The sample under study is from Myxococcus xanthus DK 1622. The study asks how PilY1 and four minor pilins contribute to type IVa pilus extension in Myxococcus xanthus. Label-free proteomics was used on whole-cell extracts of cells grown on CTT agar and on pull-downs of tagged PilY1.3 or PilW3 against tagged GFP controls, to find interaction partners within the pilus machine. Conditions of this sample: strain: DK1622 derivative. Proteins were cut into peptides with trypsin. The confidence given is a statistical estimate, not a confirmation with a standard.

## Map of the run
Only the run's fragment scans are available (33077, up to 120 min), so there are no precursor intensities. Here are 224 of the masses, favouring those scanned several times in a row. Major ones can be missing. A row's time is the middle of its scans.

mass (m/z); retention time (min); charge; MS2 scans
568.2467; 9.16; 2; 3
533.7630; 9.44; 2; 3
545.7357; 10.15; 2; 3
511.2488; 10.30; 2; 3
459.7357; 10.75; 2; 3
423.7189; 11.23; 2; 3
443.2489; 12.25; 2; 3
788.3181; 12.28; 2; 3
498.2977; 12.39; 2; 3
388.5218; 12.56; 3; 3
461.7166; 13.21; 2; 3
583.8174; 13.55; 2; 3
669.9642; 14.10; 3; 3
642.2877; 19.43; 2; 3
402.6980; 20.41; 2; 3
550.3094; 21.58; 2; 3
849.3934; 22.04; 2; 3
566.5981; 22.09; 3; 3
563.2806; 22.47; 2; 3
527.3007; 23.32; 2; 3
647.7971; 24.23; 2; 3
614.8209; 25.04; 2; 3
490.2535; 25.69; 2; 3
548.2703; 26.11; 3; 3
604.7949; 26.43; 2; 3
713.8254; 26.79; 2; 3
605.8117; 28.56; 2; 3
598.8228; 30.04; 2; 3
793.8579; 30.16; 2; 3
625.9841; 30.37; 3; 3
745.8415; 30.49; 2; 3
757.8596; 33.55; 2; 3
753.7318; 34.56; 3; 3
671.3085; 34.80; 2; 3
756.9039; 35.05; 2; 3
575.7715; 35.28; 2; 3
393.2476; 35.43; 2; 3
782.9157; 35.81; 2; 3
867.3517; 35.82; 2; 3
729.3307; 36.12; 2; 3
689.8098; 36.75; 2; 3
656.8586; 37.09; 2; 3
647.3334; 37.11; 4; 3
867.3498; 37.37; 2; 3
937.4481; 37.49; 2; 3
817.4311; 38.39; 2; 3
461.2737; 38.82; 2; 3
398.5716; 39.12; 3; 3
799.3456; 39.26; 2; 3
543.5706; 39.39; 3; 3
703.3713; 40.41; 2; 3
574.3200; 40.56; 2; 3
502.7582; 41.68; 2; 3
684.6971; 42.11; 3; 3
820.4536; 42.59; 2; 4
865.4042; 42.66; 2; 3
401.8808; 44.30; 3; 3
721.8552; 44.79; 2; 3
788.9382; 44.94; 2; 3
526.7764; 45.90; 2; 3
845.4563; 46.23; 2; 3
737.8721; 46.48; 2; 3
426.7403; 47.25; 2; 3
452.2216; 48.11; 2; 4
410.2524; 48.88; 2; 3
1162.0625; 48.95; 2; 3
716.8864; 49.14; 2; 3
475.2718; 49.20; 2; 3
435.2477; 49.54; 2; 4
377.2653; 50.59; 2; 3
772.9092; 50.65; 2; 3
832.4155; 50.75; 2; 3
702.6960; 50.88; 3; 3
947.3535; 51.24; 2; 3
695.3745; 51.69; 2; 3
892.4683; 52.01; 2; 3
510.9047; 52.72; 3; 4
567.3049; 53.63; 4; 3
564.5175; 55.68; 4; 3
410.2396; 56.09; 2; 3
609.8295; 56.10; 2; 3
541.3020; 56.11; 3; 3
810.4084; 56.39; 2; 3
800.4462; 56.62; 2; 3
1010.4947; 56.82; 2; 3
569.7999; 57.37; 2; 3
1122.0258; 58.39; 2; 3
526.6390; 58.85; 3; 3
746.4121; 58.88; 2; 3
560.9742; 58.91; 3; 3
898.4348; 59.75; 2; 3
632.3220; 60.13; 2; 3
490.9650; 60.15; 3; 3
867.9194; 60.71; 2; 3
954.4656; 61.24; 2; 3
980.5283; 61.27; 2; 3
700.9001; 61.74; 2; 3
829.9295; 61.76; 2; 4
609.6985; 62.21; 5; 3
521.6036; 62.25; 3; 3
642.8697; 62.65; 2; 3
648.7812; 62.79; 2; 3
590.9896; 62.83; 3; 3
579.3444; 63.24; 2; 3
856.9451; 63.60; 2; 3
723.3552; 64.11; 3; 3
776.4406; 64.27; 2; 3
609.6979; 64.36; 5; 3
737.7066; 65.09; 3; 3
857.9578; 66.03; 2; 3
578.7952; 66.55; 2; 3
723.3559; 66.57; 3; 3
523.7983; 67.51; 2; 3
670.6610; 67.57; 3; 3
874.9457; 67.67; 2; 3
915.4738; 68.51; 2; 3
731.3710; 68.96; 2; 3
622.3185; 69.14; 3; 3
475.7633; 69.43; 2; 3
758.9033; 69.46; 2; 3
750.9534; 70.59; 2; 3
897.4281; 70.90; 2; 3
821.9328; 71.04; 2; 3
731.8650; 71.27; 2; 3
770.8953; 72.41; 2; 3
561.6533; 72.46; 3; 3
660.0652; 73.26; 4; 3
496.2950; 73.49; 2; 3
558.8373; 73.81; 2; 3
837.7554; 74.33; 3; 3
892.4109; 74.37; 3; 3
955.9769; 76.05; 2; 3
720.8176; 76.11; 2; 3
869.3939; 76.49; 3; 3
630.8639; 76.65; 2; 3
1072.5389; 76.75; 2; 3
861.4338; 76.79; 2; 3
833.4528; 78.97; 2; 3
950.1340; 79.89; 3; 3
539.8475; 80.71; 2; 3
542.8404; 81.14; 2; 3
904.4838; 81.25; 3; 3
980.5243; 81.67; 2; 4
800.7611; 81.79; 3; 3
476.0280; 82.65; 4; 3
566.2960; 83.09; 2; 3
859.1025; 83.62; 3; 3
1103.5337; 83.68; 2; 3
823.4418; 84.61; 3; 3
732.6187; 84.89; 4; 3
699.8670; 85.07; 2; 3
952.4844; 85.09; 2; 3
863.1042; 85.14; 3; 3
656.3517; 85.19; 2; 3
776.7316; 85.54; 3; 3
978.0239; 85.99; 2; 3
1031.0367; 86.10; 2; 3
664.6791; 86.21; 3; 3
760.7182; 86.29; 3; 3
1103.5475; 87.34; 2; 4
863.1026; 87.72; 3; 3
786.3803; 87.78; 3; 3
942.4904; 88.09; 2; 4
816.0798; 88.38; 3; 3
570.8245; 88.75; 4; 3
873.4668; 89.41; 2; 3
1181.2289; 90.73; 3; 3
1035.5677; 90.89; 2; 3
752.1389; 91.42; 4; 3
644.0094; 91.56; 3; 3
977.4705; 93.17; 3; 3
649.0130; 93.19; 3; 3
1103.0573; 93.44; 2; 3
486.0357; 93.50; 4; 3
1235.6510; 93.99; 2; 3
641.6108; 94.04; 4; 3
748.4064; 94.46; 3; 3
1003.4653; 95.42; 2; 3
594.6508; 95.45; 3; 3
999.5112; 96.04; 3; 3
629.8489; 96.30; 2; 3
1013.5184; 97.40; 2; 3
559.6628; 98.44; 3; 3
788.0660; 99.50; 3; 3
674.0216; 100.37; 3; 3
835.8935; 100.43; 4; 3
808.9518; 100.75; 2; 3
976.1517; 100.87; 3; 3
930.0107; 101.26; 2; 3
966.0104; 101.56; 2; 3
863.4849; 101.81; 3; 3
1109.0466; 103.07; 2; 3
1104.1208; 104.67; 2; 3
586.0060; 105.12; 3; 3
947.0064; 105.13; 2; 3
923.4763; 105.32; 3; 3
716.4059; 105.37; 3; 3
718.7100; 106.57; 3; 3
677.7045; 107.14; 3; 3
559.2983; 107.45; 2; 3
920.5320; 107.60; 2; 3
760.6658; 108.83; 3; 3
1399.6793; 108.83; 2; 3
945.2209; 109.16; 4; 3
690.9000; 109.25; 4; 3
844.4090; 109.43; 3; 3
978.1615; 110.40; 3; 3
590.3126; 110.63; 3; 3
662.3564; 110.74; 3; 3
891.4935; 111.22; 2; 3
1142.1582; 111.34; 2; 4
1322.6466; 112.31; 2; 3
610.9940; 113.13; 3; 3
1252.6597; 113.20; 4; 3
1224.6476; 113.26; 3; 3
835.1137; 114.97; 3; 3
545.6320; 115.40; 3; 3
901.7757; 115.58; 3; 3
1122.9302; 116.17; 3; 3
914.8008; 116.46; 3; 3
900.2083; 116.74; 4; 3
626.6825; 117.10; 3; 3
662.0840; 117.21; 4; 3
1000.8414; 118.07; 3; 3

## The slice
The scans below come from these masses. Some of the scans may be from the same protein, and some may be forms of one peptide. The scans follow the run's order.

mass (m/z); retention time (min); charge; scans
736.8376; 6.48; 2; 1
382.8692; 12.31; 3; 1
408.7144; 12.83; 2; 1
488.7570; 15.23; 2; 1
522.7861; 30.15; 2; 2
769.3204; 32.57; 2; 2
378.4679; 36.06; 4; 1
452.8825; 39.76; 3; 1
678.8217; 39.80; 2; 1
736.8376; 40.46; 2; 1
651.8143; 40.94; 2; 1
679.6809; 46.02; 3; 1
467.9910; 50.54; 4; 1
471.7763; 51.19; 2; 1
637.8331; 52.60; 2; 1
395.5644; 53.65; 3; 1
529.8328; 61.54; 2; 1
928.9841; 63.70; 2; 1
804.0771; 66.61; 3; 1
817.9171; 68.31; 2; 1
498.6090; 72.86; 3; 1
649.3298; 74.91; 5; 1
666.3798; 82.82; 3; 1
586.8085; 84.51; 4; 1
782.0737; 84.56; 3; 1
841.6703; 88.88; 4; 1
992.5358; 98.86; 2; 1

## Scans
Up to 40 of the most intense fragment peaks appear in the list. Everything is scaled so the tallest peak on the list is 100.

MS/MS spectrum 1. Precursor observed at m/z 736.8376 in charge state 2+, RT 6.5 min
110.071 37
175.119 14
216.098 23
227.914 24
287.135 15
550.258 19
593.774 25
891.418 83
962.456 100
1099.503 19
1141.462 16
Best candidate: SQASHAGSQVESER (good)
Source protein: histidine kinase (MXAN_0612, Q1DEP3)
Fragment matches: imm. H = 110.071, y1 = 175.119, b2 = 216.098, b3 = 287.135, y10^2 = 550.258, y11^2 = 593.774, y8 = 891.418, y9 = 962.456, y10 = 1099.503

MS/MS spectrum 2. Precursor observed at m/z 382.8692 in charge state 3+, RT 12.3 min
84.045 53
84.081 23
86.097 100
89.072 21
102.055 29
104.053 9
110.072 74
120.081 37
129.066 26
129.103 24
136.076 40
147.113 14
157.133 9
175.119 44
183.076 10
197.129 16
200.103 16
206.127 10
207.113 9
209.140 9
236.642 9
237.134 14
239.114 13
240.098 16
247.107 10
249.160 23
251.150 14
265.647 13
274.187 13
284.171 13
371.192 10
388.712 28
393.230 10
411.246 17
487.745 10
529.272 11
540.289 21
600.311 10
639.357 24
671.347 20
Best candidate: AQYLAASSAHK (good)
Source protein: Chromosome segregation protein SMC (MXAN_5580, Q1D0V4)
Fragment matches: imm. Q-17 = 84.045, imm. K-17 = 84.081, imm. L/I = 86.097, imm. H = 110.072, y1-18 = 129.103, imm. Y = 136.076, y1 = 147.113, b2-17 = 183.076, b2 = 200.103, y2 = 284.171, y5 = 529.272, y6 = 600.311, y7 = 671.347

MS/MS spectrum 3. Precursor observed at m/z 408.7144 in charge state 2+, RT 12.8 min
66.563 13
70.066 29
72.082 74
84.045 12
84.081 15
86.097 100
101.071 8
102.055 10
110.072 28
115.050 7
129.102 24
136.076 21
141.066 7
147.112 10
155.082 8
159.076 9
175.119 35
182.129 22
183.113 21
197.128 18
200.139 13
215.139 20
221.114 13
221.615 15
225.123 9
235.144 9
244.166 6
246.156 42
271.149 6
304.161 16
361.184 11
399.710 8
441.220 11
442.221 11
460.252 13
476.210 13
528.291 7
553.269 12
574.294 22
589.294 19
Best candidate: QVLDDAR (firm)
Source protein: histidine kinase (MXAN_0612, Q1DEP3)
Fragment matches: imm. V = 72.082, imm. Q-17 = 84.045, imm. L/I = 86.097, a1 = 101.071, y1 = 175.119, a2 = 200.139, y2 = 246.156, y3 = 361.184, precursor-18^2 = 399.710, y4 = 476.210, y5 = 589.294

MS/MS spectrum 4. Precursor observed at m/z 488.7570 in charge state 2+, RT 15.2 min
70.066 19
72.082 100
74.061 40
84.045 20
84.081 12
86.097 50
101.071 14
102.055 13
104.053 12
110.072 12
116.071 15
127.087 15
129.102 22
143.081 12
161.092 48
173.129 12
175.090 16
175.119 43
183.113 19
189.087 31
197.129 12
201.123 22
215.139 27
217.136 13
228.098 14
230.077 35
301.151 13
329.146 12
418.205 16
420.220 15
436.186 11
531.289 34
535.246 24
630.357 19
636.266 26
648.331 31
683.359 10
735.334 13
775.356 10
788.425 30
Best candidate: TSGTVLQDR (firm)
Source protein: Deoxynucleoside kinase family protein (MXAN_3331, Q1D743)
Fragment matches: imm. V = 72.082, a1 = 74.061, imm. Q-17 = 84.045, imm. L/I = 86.097, imm. Q = 101.071, a2 = 161.092, int TV-28 = 173.129, y1 = 175.119, int TV-18 = 183.113, b2 = 189.087, int TV = 201.123, b3-18 = 228.098, b4-18 = 329.146, y3 = 418.205, y4 = 531.289, y5 = 630.357, y7 = 788.425

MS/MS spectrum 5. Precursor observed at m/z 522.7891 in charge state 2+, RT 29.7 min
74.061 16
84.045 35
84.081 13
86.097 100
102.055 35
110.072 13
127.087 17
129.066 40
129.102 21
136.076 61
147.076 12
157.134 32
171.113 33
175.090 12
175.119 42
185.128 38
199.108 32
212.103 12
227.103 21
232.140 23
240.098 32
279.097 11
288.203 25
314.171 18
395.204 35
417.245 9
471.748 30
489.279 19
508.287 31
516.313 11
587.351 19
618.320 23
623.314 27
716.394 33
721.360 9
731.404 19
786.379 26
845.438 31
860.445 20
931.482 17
Best candidate: IAELEAATAR (firm)
Source protein: Response regulator FrzS (frzS, Q1D4U9)
Fragment matches: imm. T = 74.061, imm. E-18 = 84.045, imm. L/I = 86.097, imm. E = 102.055, a2 = 157.134, y1 = 175.119, b2 = 185.128, b3 = 314.171, y5 = 489.279, y6 = 618.320, y7 = 731.404, y8 = 860.445, y9 = 931.482
Probably mixed in: TPEEAVELR [z=2] - b2 = 199.108, y2 = 288.203, y3 = 417.245, y4 = 516.313, y5 = 587.351, y6 = 716.394, y7 = 845.438

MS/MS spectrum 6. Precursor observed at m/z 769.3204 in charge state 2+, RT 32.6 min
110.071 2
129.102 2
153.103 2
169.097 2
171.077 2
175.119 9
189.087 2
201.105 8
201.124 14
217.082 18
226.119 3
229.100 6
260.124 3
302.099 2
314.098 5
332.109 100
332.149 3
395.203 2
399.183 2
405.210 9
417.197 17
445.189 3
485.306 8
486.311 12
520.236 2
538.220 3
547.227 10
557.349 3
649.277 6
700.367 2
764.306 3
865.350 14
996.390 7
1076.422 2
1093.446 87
Best candidate: TDDIPMTDEDTER (firm)
Source protein: Chromosome segregation protein SMC (MXAN_5580, Q1D0V4)
Fragment matches: y1 = 175.119, a2 = 189.087, int PM-28 = 201.105, b2 = 217.082, int PM = 229.100, b3-18 = 314.098, b3 = 332.109, y3 = 405.210, a4 = 417.197, b4 = 445.189, y4 = 520.236, y9-18^2 = 538.220, y9^2 = 547.227, y5 = 649.277, y6 = 764.306, y7 = 865.350, y8 = 996.390, y9-17 = 1076.422, y9 = 1093.446

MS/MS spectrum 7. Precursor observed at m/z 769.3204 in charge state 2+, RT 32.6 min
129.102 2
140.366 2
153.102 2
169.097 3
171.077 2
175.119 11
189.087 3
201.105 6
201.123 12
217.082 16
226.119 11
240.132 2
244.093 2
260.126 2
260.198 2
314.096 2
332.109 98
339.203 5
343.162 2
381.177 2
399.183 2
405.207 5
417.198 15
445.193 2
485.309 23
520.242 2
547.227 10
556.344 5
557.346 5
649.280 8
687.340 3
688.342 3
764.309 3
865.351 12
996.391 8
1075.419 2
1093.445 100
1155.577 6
Same precursor as scan 6 and at about the same time. The peaks in common include scan 6's y1, y3, y5, y6, y7, y8, y9 and y9^2.
Best candidate: TDDIPMTDEDTER (firm)
Source protein: Chromosome segregation protein SMC (MXAN_5580, Q1D0V4)
Fragment matches: y1 = 175.119, a2 = 189.087, b2 = 217.082, b3-18 = 314.096, b3 = 332.109, y3 = 405.207, a4 = 417.198, b4 = 445.193, y9^2 = 547.227, y5 = 649.280, y6 = 764.309, y7 = 865.351, y8 = 996.391, y9 = 1093.445

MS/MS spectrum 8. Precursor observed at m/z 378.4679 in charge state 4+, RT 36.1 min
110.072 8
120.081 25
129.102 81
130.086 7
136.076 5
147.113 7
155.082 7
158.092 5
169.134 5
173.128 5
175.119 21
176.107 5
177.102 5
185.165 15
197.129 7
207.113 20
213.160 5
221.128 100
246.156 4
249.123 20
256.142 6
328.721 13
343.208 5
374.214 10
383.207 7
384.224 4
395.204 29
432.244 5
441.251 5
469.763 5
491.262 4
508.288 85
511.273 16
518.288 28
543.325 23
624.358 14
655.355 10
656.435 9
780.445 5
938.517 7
Best candidate: ISFKPGTGVLHQAR (firm)
Source protein: Chromosome segregation protein SMC (MXAN_5580, Q1D0V4)
Fragment matches: imm. H = 110.072, imm. F = 120.081, y1-17 = 158.092, a2 = 173.128, y1 = 175.119, y2 = 246.156, y4^2 = 256.142, y3 = 374.214, int KPGT = 384.224, y8-18^2 = 432.244, y8^2 = 441.251, y9^2 = 469.763, y4 = 511.273, y10^2 = 518.288, y5 = 624.358, y7 = 780.445, y9 = 938.517

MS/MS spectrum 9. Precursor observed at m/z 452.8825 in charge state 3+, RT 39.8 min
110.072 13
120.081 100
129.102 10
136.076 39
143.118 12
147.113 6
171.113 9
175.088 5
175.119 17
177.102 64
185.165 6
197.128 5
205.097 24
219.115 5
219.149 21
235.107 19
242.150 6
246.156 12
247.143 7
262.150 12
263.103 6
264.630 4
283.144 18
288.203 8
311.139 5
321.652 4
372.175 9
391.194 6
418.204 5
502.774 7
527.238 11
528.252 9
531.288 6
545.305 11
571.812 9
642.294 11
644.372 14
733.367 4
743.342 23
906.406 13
Best candidate: GFVFYTNHESR (firm)
Source protein: Pyridoxine/pyridoxamine 5'-phosphate oxidase (pdxH, Q1DCS1)
Fragment matches: imm. H = 110.072, imm. F = 120.081, imm. Y = 136.076, y1 = 175.119, a2 = 177.102, b2 = 205.097, int FV-28 = 219.149, int FV = 247.143, y2 = 262.150, y4^2 = 264.630, int FY-28 = 283.144, int FY = 311.139, y5^2 = 321.652, y6^2 = 372.175, y3 = 391.194, y8^2 = 527.238, y4 = 528.252, y5 = 642.294, y6 = 743.342, y7 = 906.406

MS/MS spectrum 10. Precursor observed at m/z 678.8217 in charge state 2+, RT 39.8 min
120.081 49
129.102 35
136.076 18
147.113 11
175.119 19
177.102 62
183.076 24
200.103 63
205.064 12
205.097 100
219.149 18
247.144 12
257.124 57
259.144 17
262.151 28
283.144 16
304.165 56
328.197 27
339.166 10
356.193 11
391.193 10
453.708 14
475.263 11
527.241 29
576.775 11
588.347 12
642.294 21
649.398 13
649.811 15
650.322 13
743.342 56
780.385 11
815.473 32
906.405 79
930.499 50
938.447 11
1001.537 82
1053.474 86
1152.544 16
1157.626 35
The same neutral mass as scan 9, in a different charge state and at about the same time. Shared peaks include that scan's b2, y1, y2, y3, y5, y6, y7 and y8^2.
Best candidate: GFVFYTNHESR (firm)
Source protein: Pyridoxine/pyridoxamine 5'-phosphate oxidase (pdxH, Q1DCS1)
Fragment matches: imm. F = 120.081, imm. Y = 136.076, y1 = 175.119, a2 = 177.102, b2 = 205.097, int FV-28 = 219.149, int FV = 247.144, y2 = 262.151, b3 = 304.165, y3 = 391.193, y7^2 = 453.708, y8^2 = 527.241, y9^2 = 576.775, y5 = 642.294, y6 = 743.342, y7 = 906.405, y8 = 1053.474, y9 = 1152.544
Probably mixed in: AQGVADGGLLTQAR [z=2] - b2 = 200.103, b3 = 257.124, b4 = 356.193, y4 = 475.263, y5 = 588.347, y8 = 815.473, y9 = 930.499, y10 = 1001.537, y12 = 1157.626

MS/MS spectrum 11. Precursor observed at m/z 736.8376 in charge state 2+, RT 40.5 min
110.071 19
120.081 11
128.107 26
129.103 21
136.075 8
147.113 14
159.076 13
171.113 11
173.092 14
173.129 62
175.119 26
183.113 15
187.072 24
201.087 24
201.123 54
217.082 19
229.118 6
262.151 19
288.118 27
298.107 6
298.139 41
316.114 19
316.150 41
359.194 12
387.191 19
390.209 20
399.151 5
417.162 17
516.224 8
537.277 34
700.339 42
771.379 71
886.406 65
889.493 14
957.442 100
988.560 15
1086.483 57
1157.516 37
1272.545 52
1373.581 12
Best candidate: VTDAEADAYFQSR (firm)
Source protein: Pyridoxine/pyridoxamine 5'-phosphate oxidase (pdxH, Q1DCS1)
Fragment matches: imm. F = 120.081, imm. Y = 136.075, int DA-28 = 159.076, int AE-28 = 173.092, a2 = 173.129, y1 = 175.119, b2-18 = 183.113, int DA = 187.072, int AE = 201.087, b2 = 201.123, int TD = 217.082, y2 = 262.151, int TDA = 288.118, b3-18 = 298.139, int DAE = 316.114, b3 = 316.150, a4 = 359.194, b4 = 387.191, y3 = 390.209, int TDAE = 417.162, b5 = 516.224, y4 = 537.277, y5 = 700.339, y6 = 771.379, y7 = 886.406, y8 = 957.442, y9 = 1086.483, y10 = 1157.516, y11 = 1272.545

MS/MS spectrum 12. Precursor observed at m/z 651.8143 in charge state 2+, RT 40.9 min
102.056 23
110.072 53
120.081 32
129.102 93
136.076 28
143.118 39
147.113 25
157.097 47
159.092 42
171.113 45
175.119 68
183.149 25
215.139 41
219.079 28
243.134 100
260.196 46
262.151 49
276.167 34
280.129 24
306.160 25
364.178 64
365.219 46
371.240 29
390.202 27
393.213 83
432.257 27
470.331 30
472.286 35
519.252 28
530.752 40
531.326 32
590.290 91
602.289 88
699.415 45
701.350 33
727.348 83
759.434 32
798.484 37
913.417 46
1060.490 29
Best candidate: IEFWHAQESR (firm)
Source protein: Pyridoxine/pyridoxamine 5'-phosphate oxidase (pdxH, Q1DCS1)
Fragment matches: imm. E = 102.056, imm. H = 110.072, imm. F = 120.081, imm. W = 159.092, y1 = 175.119, a2 = 215.139, b2 = 243.134, y2 = 262.151, y6^2 = 364.178, b3 = 390.202, y4 = 519.252, y8^2 = 530.752, y5 = 590.290, y6 = 727.348, y8 = 1060.490

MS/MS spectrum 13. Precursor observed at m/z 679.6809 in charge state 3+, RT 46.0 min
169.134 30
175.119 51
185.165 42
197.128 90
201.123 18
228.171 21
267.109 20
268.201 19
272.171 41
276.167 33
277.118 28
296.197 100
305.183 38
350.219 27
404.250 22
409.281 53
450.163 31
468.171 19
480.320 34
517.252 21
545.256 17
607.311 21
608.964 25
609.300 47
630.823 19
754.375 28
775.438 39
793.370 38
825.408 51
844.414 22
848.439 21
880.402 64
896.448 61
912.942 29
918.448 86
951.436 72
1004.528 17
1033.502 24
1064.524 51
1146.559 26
Best candidate: VLHEFGHALHAAFTTETR (firm)
Source protein: Chromosome segregation protein SMC (MXAN_5580, Q1D0V4)
Fragment matches: y1 = 175.119, a2 = 185.165, y2 = 276.167, b3 = 350.219, y9^2 = 517.252, y5 = 607.311, y16^3 = 608.964, y16^3 iso1 = 609.300, y6 = 754.375, y7 = 825.408, y15^2 = 844.414, y8 = 896.448, y16^2 = 912.942, b9 = 1004.528, y9 = 1033.502

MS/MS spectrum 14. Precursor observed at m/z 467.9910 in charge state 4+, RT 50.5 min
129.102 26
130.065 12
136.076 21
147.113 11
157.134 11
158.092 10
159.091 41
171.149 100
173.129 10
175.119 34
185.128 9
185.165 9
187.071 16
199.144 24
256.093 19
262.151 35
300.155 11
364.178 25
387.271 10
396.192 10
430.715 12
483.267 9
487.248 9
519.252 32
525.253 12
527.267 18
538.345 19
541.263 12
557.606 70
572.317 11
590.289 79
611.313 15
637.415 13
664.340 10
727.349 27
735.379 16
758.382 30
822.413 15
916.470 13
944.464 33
Relative to scan 12, the neutral mass is about 566.32 Da heavier. The peaks in common include scan 12's y1, y2, y4, y5, y6 and y6^2.
Best candidate: VVPDRIEFWHAQESR (firm)
Source protein: Pyridoxine/pyridoxamine 5'-phosphate oxidase (pdxH, Q1DCS1)
Fragment matches: y1-17 = 158.092, imm. W = 159.091, a2 = 171.149, y1 = 175.119, b2 = 199.144, y2 = 262.151, y6^2 = 364.178, y4 = 519.252, y12^3 = 525.253, y13^3 = 557.606, y5 = 590.289, int PDRIE = 611.313, y6 = 727.349, int PDRIEF = 758.382

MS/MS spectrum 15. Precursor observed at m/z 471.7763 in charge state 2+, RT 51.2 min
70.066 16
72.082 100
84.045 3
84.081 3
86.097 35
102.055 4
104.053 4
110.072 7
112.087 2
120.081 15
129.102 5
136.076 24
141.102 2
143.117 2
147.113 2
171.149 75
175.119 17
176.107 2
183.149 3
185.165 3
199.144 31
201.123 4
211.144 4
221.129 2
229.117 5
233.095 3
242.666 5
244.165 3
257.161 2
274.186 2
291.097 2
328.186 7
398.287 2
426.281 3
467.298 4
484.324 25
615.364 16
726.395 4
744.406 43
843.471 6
Best candidate: VVEMPLVR (firm)
Source protein: histidine kinase (MXAN_0612, Q1DEP3)
Fragment matches: imm. P = 70.066, imm. V = 72.082, imm. E-18 = 84.045, imm. L/I = 86.097, imm. E = 102.055, imm. M = 104.053, imm. R-17 = 112.087, a2 = 171.149, y1 = 175.119, int PL-28 = 183.149, b2 = 199.144, int VE-28 = 201.123, int PL = 211.144, int VE = 229.117, y4^2 = 242.666, y2-17 = 257.161, y2 = 274.186, b3 = 328.186, y4-17 = 467.298, y4 = 484.324, y5 = 615.364, y6-18 = 726.395, y6 = 744.406, y7 = 843.471

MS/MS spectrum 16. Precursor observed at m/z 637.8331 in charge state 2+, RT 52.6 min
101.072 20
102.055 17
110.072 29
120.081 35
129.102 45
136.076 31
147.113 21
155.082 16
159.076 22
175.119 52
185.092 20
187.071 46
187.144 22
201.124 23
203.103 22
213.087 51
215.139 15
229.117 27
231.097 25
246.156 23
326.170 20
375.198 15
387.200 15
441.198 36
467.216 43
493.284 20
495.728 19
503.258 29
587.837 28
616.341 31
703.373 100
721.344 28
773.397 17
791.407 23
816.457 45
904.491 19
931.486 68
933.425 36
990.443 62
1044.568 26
Best candidate: ETLDLSLQEAR (firm)
Source protein: histidine kinase (MXAN_3606, Q1D6C9)
Fragment matches: imm. Q = 101.072, a1 = 102.055, y1 = 175.119, int TL-28 = 187.144, int LS = 201.124, a2 = 203.103, b2-18 = 213.087, int TL = 215.139, int LD = 229.117, b2 = 231.097, y2 = 246.156, b3-18 = 326.170, y3 = 375.198, b4-18 = 441.198, y4 = 503.258, y5 = 616.341, y6 = 703.373, y7 = 816.457, y8 = 931.486, y9 = 1044.568

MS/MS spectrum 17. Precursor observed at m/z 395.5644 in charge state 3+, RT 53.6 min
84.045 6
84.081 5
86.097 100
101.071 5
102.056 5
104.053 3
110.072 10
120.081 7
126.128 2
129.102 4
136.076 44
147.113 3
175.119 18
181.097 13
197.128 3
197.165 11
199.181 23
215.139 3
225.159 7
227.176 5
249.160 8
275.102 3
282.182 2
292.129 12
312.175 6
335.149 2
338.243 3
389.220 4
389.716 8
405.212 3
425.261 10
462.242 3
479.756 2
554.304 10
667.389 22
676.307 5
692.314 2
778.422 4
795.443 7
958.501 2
Best candidate: LLYQLELHR (firm)
Source protein: Chromosome segregation protein SMC (MXAN_5580, Q1D0V4)
Fragment matches: imm. E-18 = 84.045, imm. L/I = 86.097, imm. Q = 101.071, imm. E = 102.056, imm. H = 110.072, imm. Y = 136.076, y1 = 175.119, a2 = 199.181, b2 = 227.176, int YQ = 292.129, y2 = 312.175, y6-18^2 = 389.220, y6-17^2 = 389.716, int LYQ = 405.212, y3 = 425.261, y7^2 = 479.756, y4 = 554.304, y5 = 667.389, y6-17 = 778.422, y6 = 795.443, y7 = 958.501

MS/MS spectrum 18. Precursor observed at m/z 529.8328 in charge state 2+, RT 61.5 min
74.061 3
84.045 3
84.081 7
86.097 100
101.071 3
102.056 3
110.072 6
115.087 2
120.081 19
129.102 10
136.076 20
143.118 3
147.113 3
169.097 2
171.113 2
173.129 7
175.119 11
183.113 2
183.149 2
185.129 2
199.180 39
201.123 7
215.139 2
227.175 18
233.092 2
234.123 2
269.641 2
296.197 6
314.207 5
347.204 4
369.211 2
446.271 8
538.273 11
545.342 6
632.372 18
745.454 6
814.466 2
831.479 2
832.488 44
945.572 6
Best candidate: ILSLSVVATR (firm)
Source protein: histidine kinase (MXAN_3606, Q1D6C9)
Fragment matches: imm. T = 74.061, imm. L/I = 86.097, int VA-28 = 143.118, int VA = 171.113, int LS-28 = 173.129, y1 = 175.119, int LS-18 = 183.113, a2 = 199.180, int LS = 201.123, b2 = 227.175, b3-18 = 296.197, b3 = 314.207, y3 = 347.204, y4 = 446.271, y5 = 545.342, y6 = 632.372, y7 = 745.454, y8 = 832.488, y9 = 945.572

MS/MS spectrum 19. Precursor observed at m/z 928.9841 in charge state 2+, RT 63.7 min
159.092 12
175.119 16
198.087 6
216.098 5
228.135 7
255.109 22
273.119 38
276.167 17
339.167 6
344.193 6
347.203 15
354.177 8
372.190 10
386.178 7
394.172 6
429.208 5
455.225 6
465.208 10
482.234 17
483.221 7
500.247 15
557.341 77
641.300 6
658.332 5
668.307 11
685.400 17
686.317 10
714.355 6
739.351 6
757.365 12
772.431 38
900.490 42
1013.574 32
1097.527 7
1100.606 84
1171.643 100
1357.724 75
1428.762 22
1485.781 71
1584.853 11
Best candidate: GSQVGAWASLQSQPLATR (firm)
Source protein: Pyridoxine/pyridoxamine 5'-phosphate oxidase (pdxH, Q1DCS1)
Fragment matches: imm. W = 159.092, y1 = 175.119, int SQ-18 = 198.087, int SQ = 216.098, int QV = 228.135, b3-18 = 255.109, b3 = 273.119, y2 = 276.167, a4 = 344.193, y3 = 347.203, b4-18 = 354.177, b4 = 372.190, b5 = 429.208, b6-18 = 482.234, b6-17 = 483.221, b6 = 500.247, y5 = 557.341, y6 = 685.400, b8-18 = 739.351, b8 = 757.365, y7 = 772.431, y8 = 900.490, y9 = 1013.574, y10 = 1100.606, y11 = 1171.643, y12 = 1357.724, y13 = 1428.762, y14 = 1485.781, y15 = 1584.853

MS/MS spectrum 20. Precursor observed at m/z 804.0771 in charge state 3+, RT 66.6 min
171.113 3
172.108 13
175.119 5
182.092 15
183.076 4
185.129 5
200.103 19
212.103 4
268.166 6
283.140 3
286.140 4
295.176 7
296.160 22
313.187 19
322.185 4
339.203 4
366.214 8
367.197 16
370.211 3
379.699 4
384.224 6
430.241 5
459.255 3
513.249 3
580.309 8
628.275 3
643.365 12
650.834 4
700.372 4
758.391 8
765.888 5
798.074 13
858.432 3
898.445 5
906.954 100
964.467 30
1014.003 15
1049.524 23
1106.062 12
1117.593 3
Best candidate: QAIAVDPNAMVVATVGDDGRPSAR (firm)
Source protein: Pyridoxine/pyridoxamine 5'-phosphate oxidase (pdxH, Q1DCS1)
Fragment matches: int AV = 171.113, a2 = 172.108, y1 = 175.119, b2-18 = 182.092, b2-17 = 183.076, int AI = 185.129, b2 = 200.103, int PN = 212.103, int PNA = 283.140, int AVD = 286.140, b3-18 = 295.176, b3-17 = 296.160, b3 = 313.187, y6^2 = 322.185, b4-18 = 366.214, b4-17 = 367.197, y7^2 = 379.699, b4 = 384.224, y4 = 430.241, int PNAMV = 513.249, b6-18 = 580.309, y6 = 643.365, y13^2 = 650.834, y14^2 = 700.372, y7 = 758.391, y15^2 = 765.888, precursor-18^3 = 798.074, y17^2 = 858.432, y18-17^2 = 898.445, y18^2 = 906.954, y19^2 = 964.467, y20^2 = 1014.003, y21^2 = 1049.524, y22^2 = 1106.062

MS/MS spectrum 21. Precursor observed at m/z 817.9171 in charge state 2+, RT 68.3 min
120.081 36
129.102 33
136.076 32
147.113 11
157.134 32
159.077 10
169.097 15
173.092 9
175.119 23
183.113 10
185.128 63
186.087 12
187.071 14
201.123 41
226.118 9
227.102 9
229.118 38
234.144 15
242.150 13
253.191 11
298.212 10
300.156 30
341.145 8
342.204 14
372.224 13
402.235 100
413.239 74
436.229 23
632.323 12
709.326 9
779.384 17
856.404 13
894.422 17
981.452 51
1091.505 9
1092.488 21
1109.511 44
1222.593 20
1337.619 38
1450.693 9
Best candidate: LAIDIQSDFTEPASK (firm)
Source protein: histidine kinase (MXAN_3606, Q1D6C9)
Fragment matches: imm. F = 120.081, y1-18 = 129.102, y1 = 147.113, a2 = 157.134, int AS = 159.077, int PA = 169.097, b2 = 185.128, int ID-28 = 201.123, int EP = 227.102, int ID = 229.118, y2 = 234.144, int IQ = 242.150, b3 = 298.212, int AID = 300.156, int IDI = 342.204, y4 = 402.235, b4 = 413.239, y6 = 632.323, y7 = 779.384, y8 = 894.422, y9 = 981.452, y10-18 = 1091.505, y10-17 = 1092.488, y10 = 1109.511, y11 = 1222.593, y12 = 1337.619, y13 = 1450.693

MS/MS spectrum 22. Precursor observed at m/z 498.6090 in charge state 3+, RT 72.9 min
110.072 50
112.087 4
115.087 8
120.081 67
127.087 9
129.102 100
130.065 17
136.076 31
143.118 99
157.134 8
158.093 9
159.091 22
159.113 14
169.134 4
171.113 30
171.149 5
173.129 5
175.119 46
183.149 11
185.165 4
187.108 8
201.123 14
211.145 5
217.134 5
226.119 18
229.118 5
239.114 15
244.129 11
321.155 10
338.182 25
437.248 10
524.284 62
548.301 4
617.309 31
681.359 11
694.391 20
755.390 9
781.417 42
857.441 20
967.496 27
Best candidate: GLLDKWSGISVYR (firm)
Source protein: histidine kinase (MXAN_3606, Q1D6C9)
Fragment matches: imm. R-17 = 112.087, imm. Y = 136.076, a2 = 143.118, y1-17 = 158.093, imm. W = 159.091, int SV-28 = 159.113, b2 = 171.113, int IS-28 = 173.129, y1 = 175.119, int SV = 187.108, int IS = 201.123, int LD = 229.118, int DK = 244.129, y2-17 = 321.155, y2 = 338.182, y3 = 437.248, y4 = 524.284, y9^2 = 548.301, y6 = 694.391, y7 = 781.417, b8 = 857.441, y8 = 967.496

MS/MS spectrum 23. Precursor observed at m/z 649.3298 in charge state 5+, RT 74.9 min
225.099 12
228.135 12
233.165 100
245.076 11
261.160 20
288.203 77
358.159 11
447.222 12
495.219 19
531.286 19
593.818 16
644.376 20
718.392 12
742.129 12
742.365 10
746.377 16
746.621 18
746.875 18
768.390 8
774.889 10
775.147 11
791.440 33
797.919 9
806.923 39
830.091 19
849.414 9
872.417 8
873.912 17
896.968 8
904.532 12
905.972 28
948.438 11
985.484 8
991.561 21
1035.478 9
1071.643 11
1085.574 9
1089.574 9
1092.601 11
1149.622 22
Best candidate: FLDEIHPQIDSHPTPATGHGTSLFLQDLR (good)
Source protein: histidine kinase (MXAN_3606, Q1D6C9)
Fragment matches: int SH = 225.099, a2 = 233.165, int DE = 245.076, b2 = 261.160, y2 = 288.203, int LDE = 358.159, int DEIH = 495.219, y4 = 531.286, y5 = 644.376, y6 = 791.440, y15-18^2 = 797.919, y15^2 = 806.923, y23^3 = 830.091, y17-18^2 = 896.968, y7 = 904.532, y17^2 = 905.972, y8 = 991.561, y9 = 1092.601, y10 = 1149.622

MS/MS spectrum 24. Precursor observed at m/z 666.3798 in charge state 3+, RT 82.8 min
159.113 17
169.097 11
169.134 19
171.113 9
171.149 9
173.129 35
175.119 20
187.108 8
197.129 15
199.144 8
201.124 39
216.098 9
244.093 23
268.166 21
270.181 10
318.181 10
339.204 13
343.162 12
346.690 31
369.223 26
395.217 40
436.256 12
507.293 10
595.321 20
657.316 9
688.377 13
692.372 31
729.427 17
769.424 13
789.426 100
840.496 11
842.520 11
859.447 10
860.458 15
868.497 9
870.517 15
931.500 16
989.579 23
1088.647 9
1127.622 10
Best candidate: TVIGFIAPAPVAAPPPEPPR (good)
Source protein: Response regulator FrzS (frzS, Q1D4U9)
Fragment matches: int AP = 169.097, int PV-28 = 169.134, int IG = 171.113, a2 = 173.129, y1 = 175.119, int PV = 197.129, b2 = 201.124, int APV = 268.166, int VIG = 270.181, int IGF = 318.181, int APVA = 339.204, y6^2 = 346.690, y3 = 369.223, y7^2 = 395.217, int PAPVA = 436.256, int PAPVAA = 507.293, y5 = 595.321, y6 = 692.372, y7 = 789.426, y8 = 860.458, y9 = 931.500, y11 = 1127.622

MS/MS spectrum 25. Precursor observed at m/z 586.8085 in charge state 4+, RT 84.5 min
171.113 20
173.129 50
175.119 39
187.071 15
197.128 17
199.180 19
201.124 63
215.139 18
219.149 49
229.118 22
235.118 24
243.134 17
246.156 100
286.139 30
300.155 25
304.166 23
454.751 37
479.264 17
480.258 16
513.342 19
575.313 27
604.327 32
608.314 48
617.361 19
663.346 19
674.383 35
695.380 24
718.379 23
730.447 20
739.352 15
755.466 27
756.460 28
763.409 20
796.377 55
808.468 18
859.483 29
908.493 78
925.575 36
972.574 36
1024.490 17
Best candidate: AHGTLAGMGLDLGELPHVTIDAR (firm)
Source protein: Chromosome segregation protein SMC (MXAN_5580, Q1D0V4)
Fragment matches: int GL = 171.113, int VT-28 = 173.129, y1 = 175.119, int GE = 187.071, int TL-18 = 197.128, int VT = 201.124, int TL = 215.139, int LD = 229.118, int PH = 235.118, int EL = 243.134, y2 = 246.156, int GLD = 286.139, int LGE = 300.155, y8^2 = 454.751, b5 = 480.258, y5 = 575.313, y11^2 = 604.327, b7 = 608.314, int PHVTID = 663.346, y6 = 674.383, y13^2 = 718.379, b8 = 739.352, b9 = 796.377, y8 = 908.493, b11 = 1024.490

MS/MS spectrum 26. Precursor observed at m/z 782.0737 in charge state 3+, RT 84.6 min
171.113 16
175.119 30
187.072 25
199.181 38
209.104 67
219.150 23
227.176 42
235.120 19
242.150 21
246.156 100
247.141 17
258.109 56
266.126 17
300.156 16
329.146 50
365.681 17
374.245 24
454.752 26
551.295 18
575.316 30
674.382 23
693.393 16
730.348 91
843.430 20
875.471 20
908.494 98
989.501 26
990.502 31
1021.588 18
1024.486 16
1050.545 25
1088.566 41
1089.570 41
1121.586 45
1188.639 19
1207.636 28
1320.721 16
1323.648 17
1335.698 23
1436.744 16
Same neutral mass as scan 25, in a different charge state and at about the same time. The peaks in common include scan 25's b11, y1, y2, y5, y6, y8 and y8^2.
Best candidate: AHGTLAGMGLDLGELPHVTIDAR (firm)
Source protein: Chromosome segregation protein SMC (MXAN_5580, Q1D0V4)
Fragment matches: int GL = 171.113, y1 = 175.119, int GE = 187.072, b2 = 209.104, int PH = 235.120, int LAG = 242.150, y2 = 246.156, b3 = 266.126, int LGE = 300.156, y8^2 = 454.752, b6 = 551.295, y5 = 575.316, y6 = 674.382, y8 = 908.494, y9 = 1021.588, b11 = 1024.486, y11 = 1207.636, y12 = 1320.721, b14 = 1323.648, b15 = 1436.744

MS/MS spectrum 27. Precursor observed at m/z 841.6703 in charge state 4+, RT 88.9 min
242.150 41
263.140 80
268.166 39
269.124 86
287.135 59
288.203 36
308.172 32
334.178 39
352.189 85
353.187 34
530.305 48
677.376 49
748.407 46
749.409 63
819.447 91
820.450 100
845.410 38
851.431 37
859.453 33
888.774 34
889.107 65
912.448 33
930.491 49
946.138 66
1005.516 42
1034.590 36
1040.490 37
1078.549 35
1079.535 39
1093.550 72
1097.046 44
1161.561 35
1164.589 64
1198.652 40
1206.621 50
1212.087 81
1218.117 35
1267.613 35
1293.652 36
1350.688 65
Best candidate: GASAQLTALQTELDQHQAQAHAYAAELEELR (good)
Source protein: Response regulator FrzS (frzS, Q1D4U9)
Fragment matches: b4-18 = 269.124, b4 = 287.135, y2 = 288.203, y7 = 859.453, y23^3 = 888.774, y23^3 iso1 = 889.107, y24^3 = 912.448, y8 = 930.491, y25^3 = 946.138, y18^2 = 1040.490, y9 = 1093.550, y19^2 = 1097.046, y20^2 = 1161.561, y10 = 1164.589, y21^2 = 1212.087, y22-17^2 = 1267.613
Probably mixed in: ALFGSGDTIAAFGLNAR [z=2] - y5 = 530.305, y6 = 677.376, y7 = 748.407, y8 = 819.447

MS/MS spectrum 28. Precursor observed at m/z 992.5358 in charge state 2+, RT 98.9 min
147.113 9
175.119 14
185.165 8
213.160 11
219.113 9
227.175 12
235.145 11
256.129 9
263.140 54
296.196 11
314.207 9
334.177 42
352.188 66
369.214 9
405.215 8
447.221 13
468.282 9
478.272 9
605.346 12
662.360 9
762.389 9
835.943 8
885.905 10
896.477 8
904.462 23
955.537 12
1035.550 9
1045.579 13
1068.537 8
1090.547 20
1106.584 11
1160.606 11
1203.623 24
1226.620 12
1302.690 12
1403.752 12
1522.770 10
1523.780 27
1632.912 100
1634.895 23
Best candidate: ELAPGTLVLWGNAPAFTAR (good)
Source protein: Metallophosphoesterase (MXAN_0267, Q1DFM5)
Fragment matches: y1 = 175.119, y6 = 662.360, y16^2 = 835.943, y9 = 904.462, y10 = 1090.547, y11 = 1203.623, y12 = 1302.690

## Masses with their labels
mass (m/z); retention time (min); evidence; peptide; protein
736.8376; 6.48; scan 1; SQASHAGSQVESER; histidine kinase (Q1DEP3)
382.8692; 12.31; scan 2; AQYLAASSAHK; Chromosome segregation protein SMC (Q1D0V4)
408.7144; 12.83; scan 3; QVLDDAR; histidine kinase (Q1DEP3)
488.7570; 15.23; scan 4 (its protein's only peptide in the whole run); TSGTVLQDR; Deoxynucleoside kinase family protein (Q1D743) (rests on one peptide)
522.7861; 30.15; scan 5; IAELEAATAR; frzS
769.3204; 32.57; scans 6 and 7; TDDIPMTDEDTER; Chromosome segregation protein SMC (Q1D0V4)
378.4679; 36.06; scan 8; ISFKPGTGVLHQAR; Chromosome segregation protein SMC (Q1D0V4)
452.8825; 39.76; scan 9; GFVFYTNHESR; pdxH
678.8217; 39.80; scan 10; GFVFYTNHESR; pdxH
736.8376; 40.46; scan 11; VTDAEADAYFQSR; pdxH
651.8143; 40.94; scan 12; IEFWHAQESR; pdxH
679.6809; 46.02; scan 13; VLHEFGHALHAAFTTETR; Chromosome segregation protein SMC (Q1D0V4)
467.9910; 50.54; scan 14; VVPDRIEFWHAQESR; pdxH
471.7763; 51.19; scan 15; VVEMPLVR; histidine kinase (Q1DEP3)
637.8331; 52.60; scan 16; ETLDLSLQEAR; histidine kinase (Q1D6C9)
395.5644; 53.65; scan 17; LLYQLELHR; Chromosome segregation protein SMC (Q1D0V4)
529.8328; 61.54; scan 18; ILSLSVVATR; histidine kinase (Q1D6C9)
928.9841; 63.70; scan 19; GSQVGAWASLQSQPLATR; pdxH
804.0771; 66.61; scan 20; QAIAVDPNAMVVATVGDDGRPSAR; pdxH
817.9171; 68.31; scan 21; LAIDIQSDFTEPASK; histidine kinase (Q1D6C9)
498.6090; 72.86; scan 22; GLLDKWSGISVYR; histidine kinase (Q1D6C9)
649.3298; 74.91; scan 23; FLDEIHPQIDSHPTPATGHGTSLFLQDLR; histidine kinase (Q1D6C9)
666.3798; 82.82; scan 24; TVIGFIAPAPVAAPPPEPPR; frzS
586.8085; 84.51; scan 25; AHGTLAGMGLDLGELPHVTIDAR; Chromosome segregation protein SMC (Q1D0V4)
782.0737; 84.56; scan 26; AHGTLAGMGLDLGELPHVTIDAR; Chromosome segregation protein SMC (Q1D0V4)
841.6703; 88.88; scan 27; GASAQLTALQTELDQHQAQAHAYAAELEELR; frzS
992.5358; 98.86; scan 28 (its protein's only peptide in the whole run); ELAPGTLVLWGNAPAFTAR; Metallophosphoesterase (Q1DFM5) (rests on one peptide)

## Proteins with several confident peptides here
- Scans 1, 3 and 15: 3 peptides of histidine kinase (MXAN_0612, Q1DEP3). These scans cover residues 35-48, 429-436 and 532-538 of its 723 residues.
- Scans 2, 6, 7, 8, 13, 17, 25 and 26: 6 peptides of Chromosome segregation protein SMC (MXAN_5580, Q1D0V4). These scans cover residues 291-313, 335-366, 407-417, 428-436 and 453-465 of its 596 residues.
- Scans 5, 24 and 27: 3 peptides of Response regulator FrzS (frzS, Q1D4U9). These scans cover residues 232-251, 425-455 and 504-513 of its 562 residues.
- Scans 9, 10, 11, 12, 14, 19 and 20: 6 peptides of Pyridoxine/pyridoxamine 5'-phosphate oxidase (pdxH, Q1DCS1). These scans cover residues 32-55, 66-76, 109-121, 124-141 and 171-185 of its 206 residues.
- Scans 16, 18, 21, 22 and 23: 5 peptides of histidine kinase (MXAN_3606, Q1D6C9). These scans cover residues 166-194, 323-346, 496-505 and 577-591 of its 716 residues.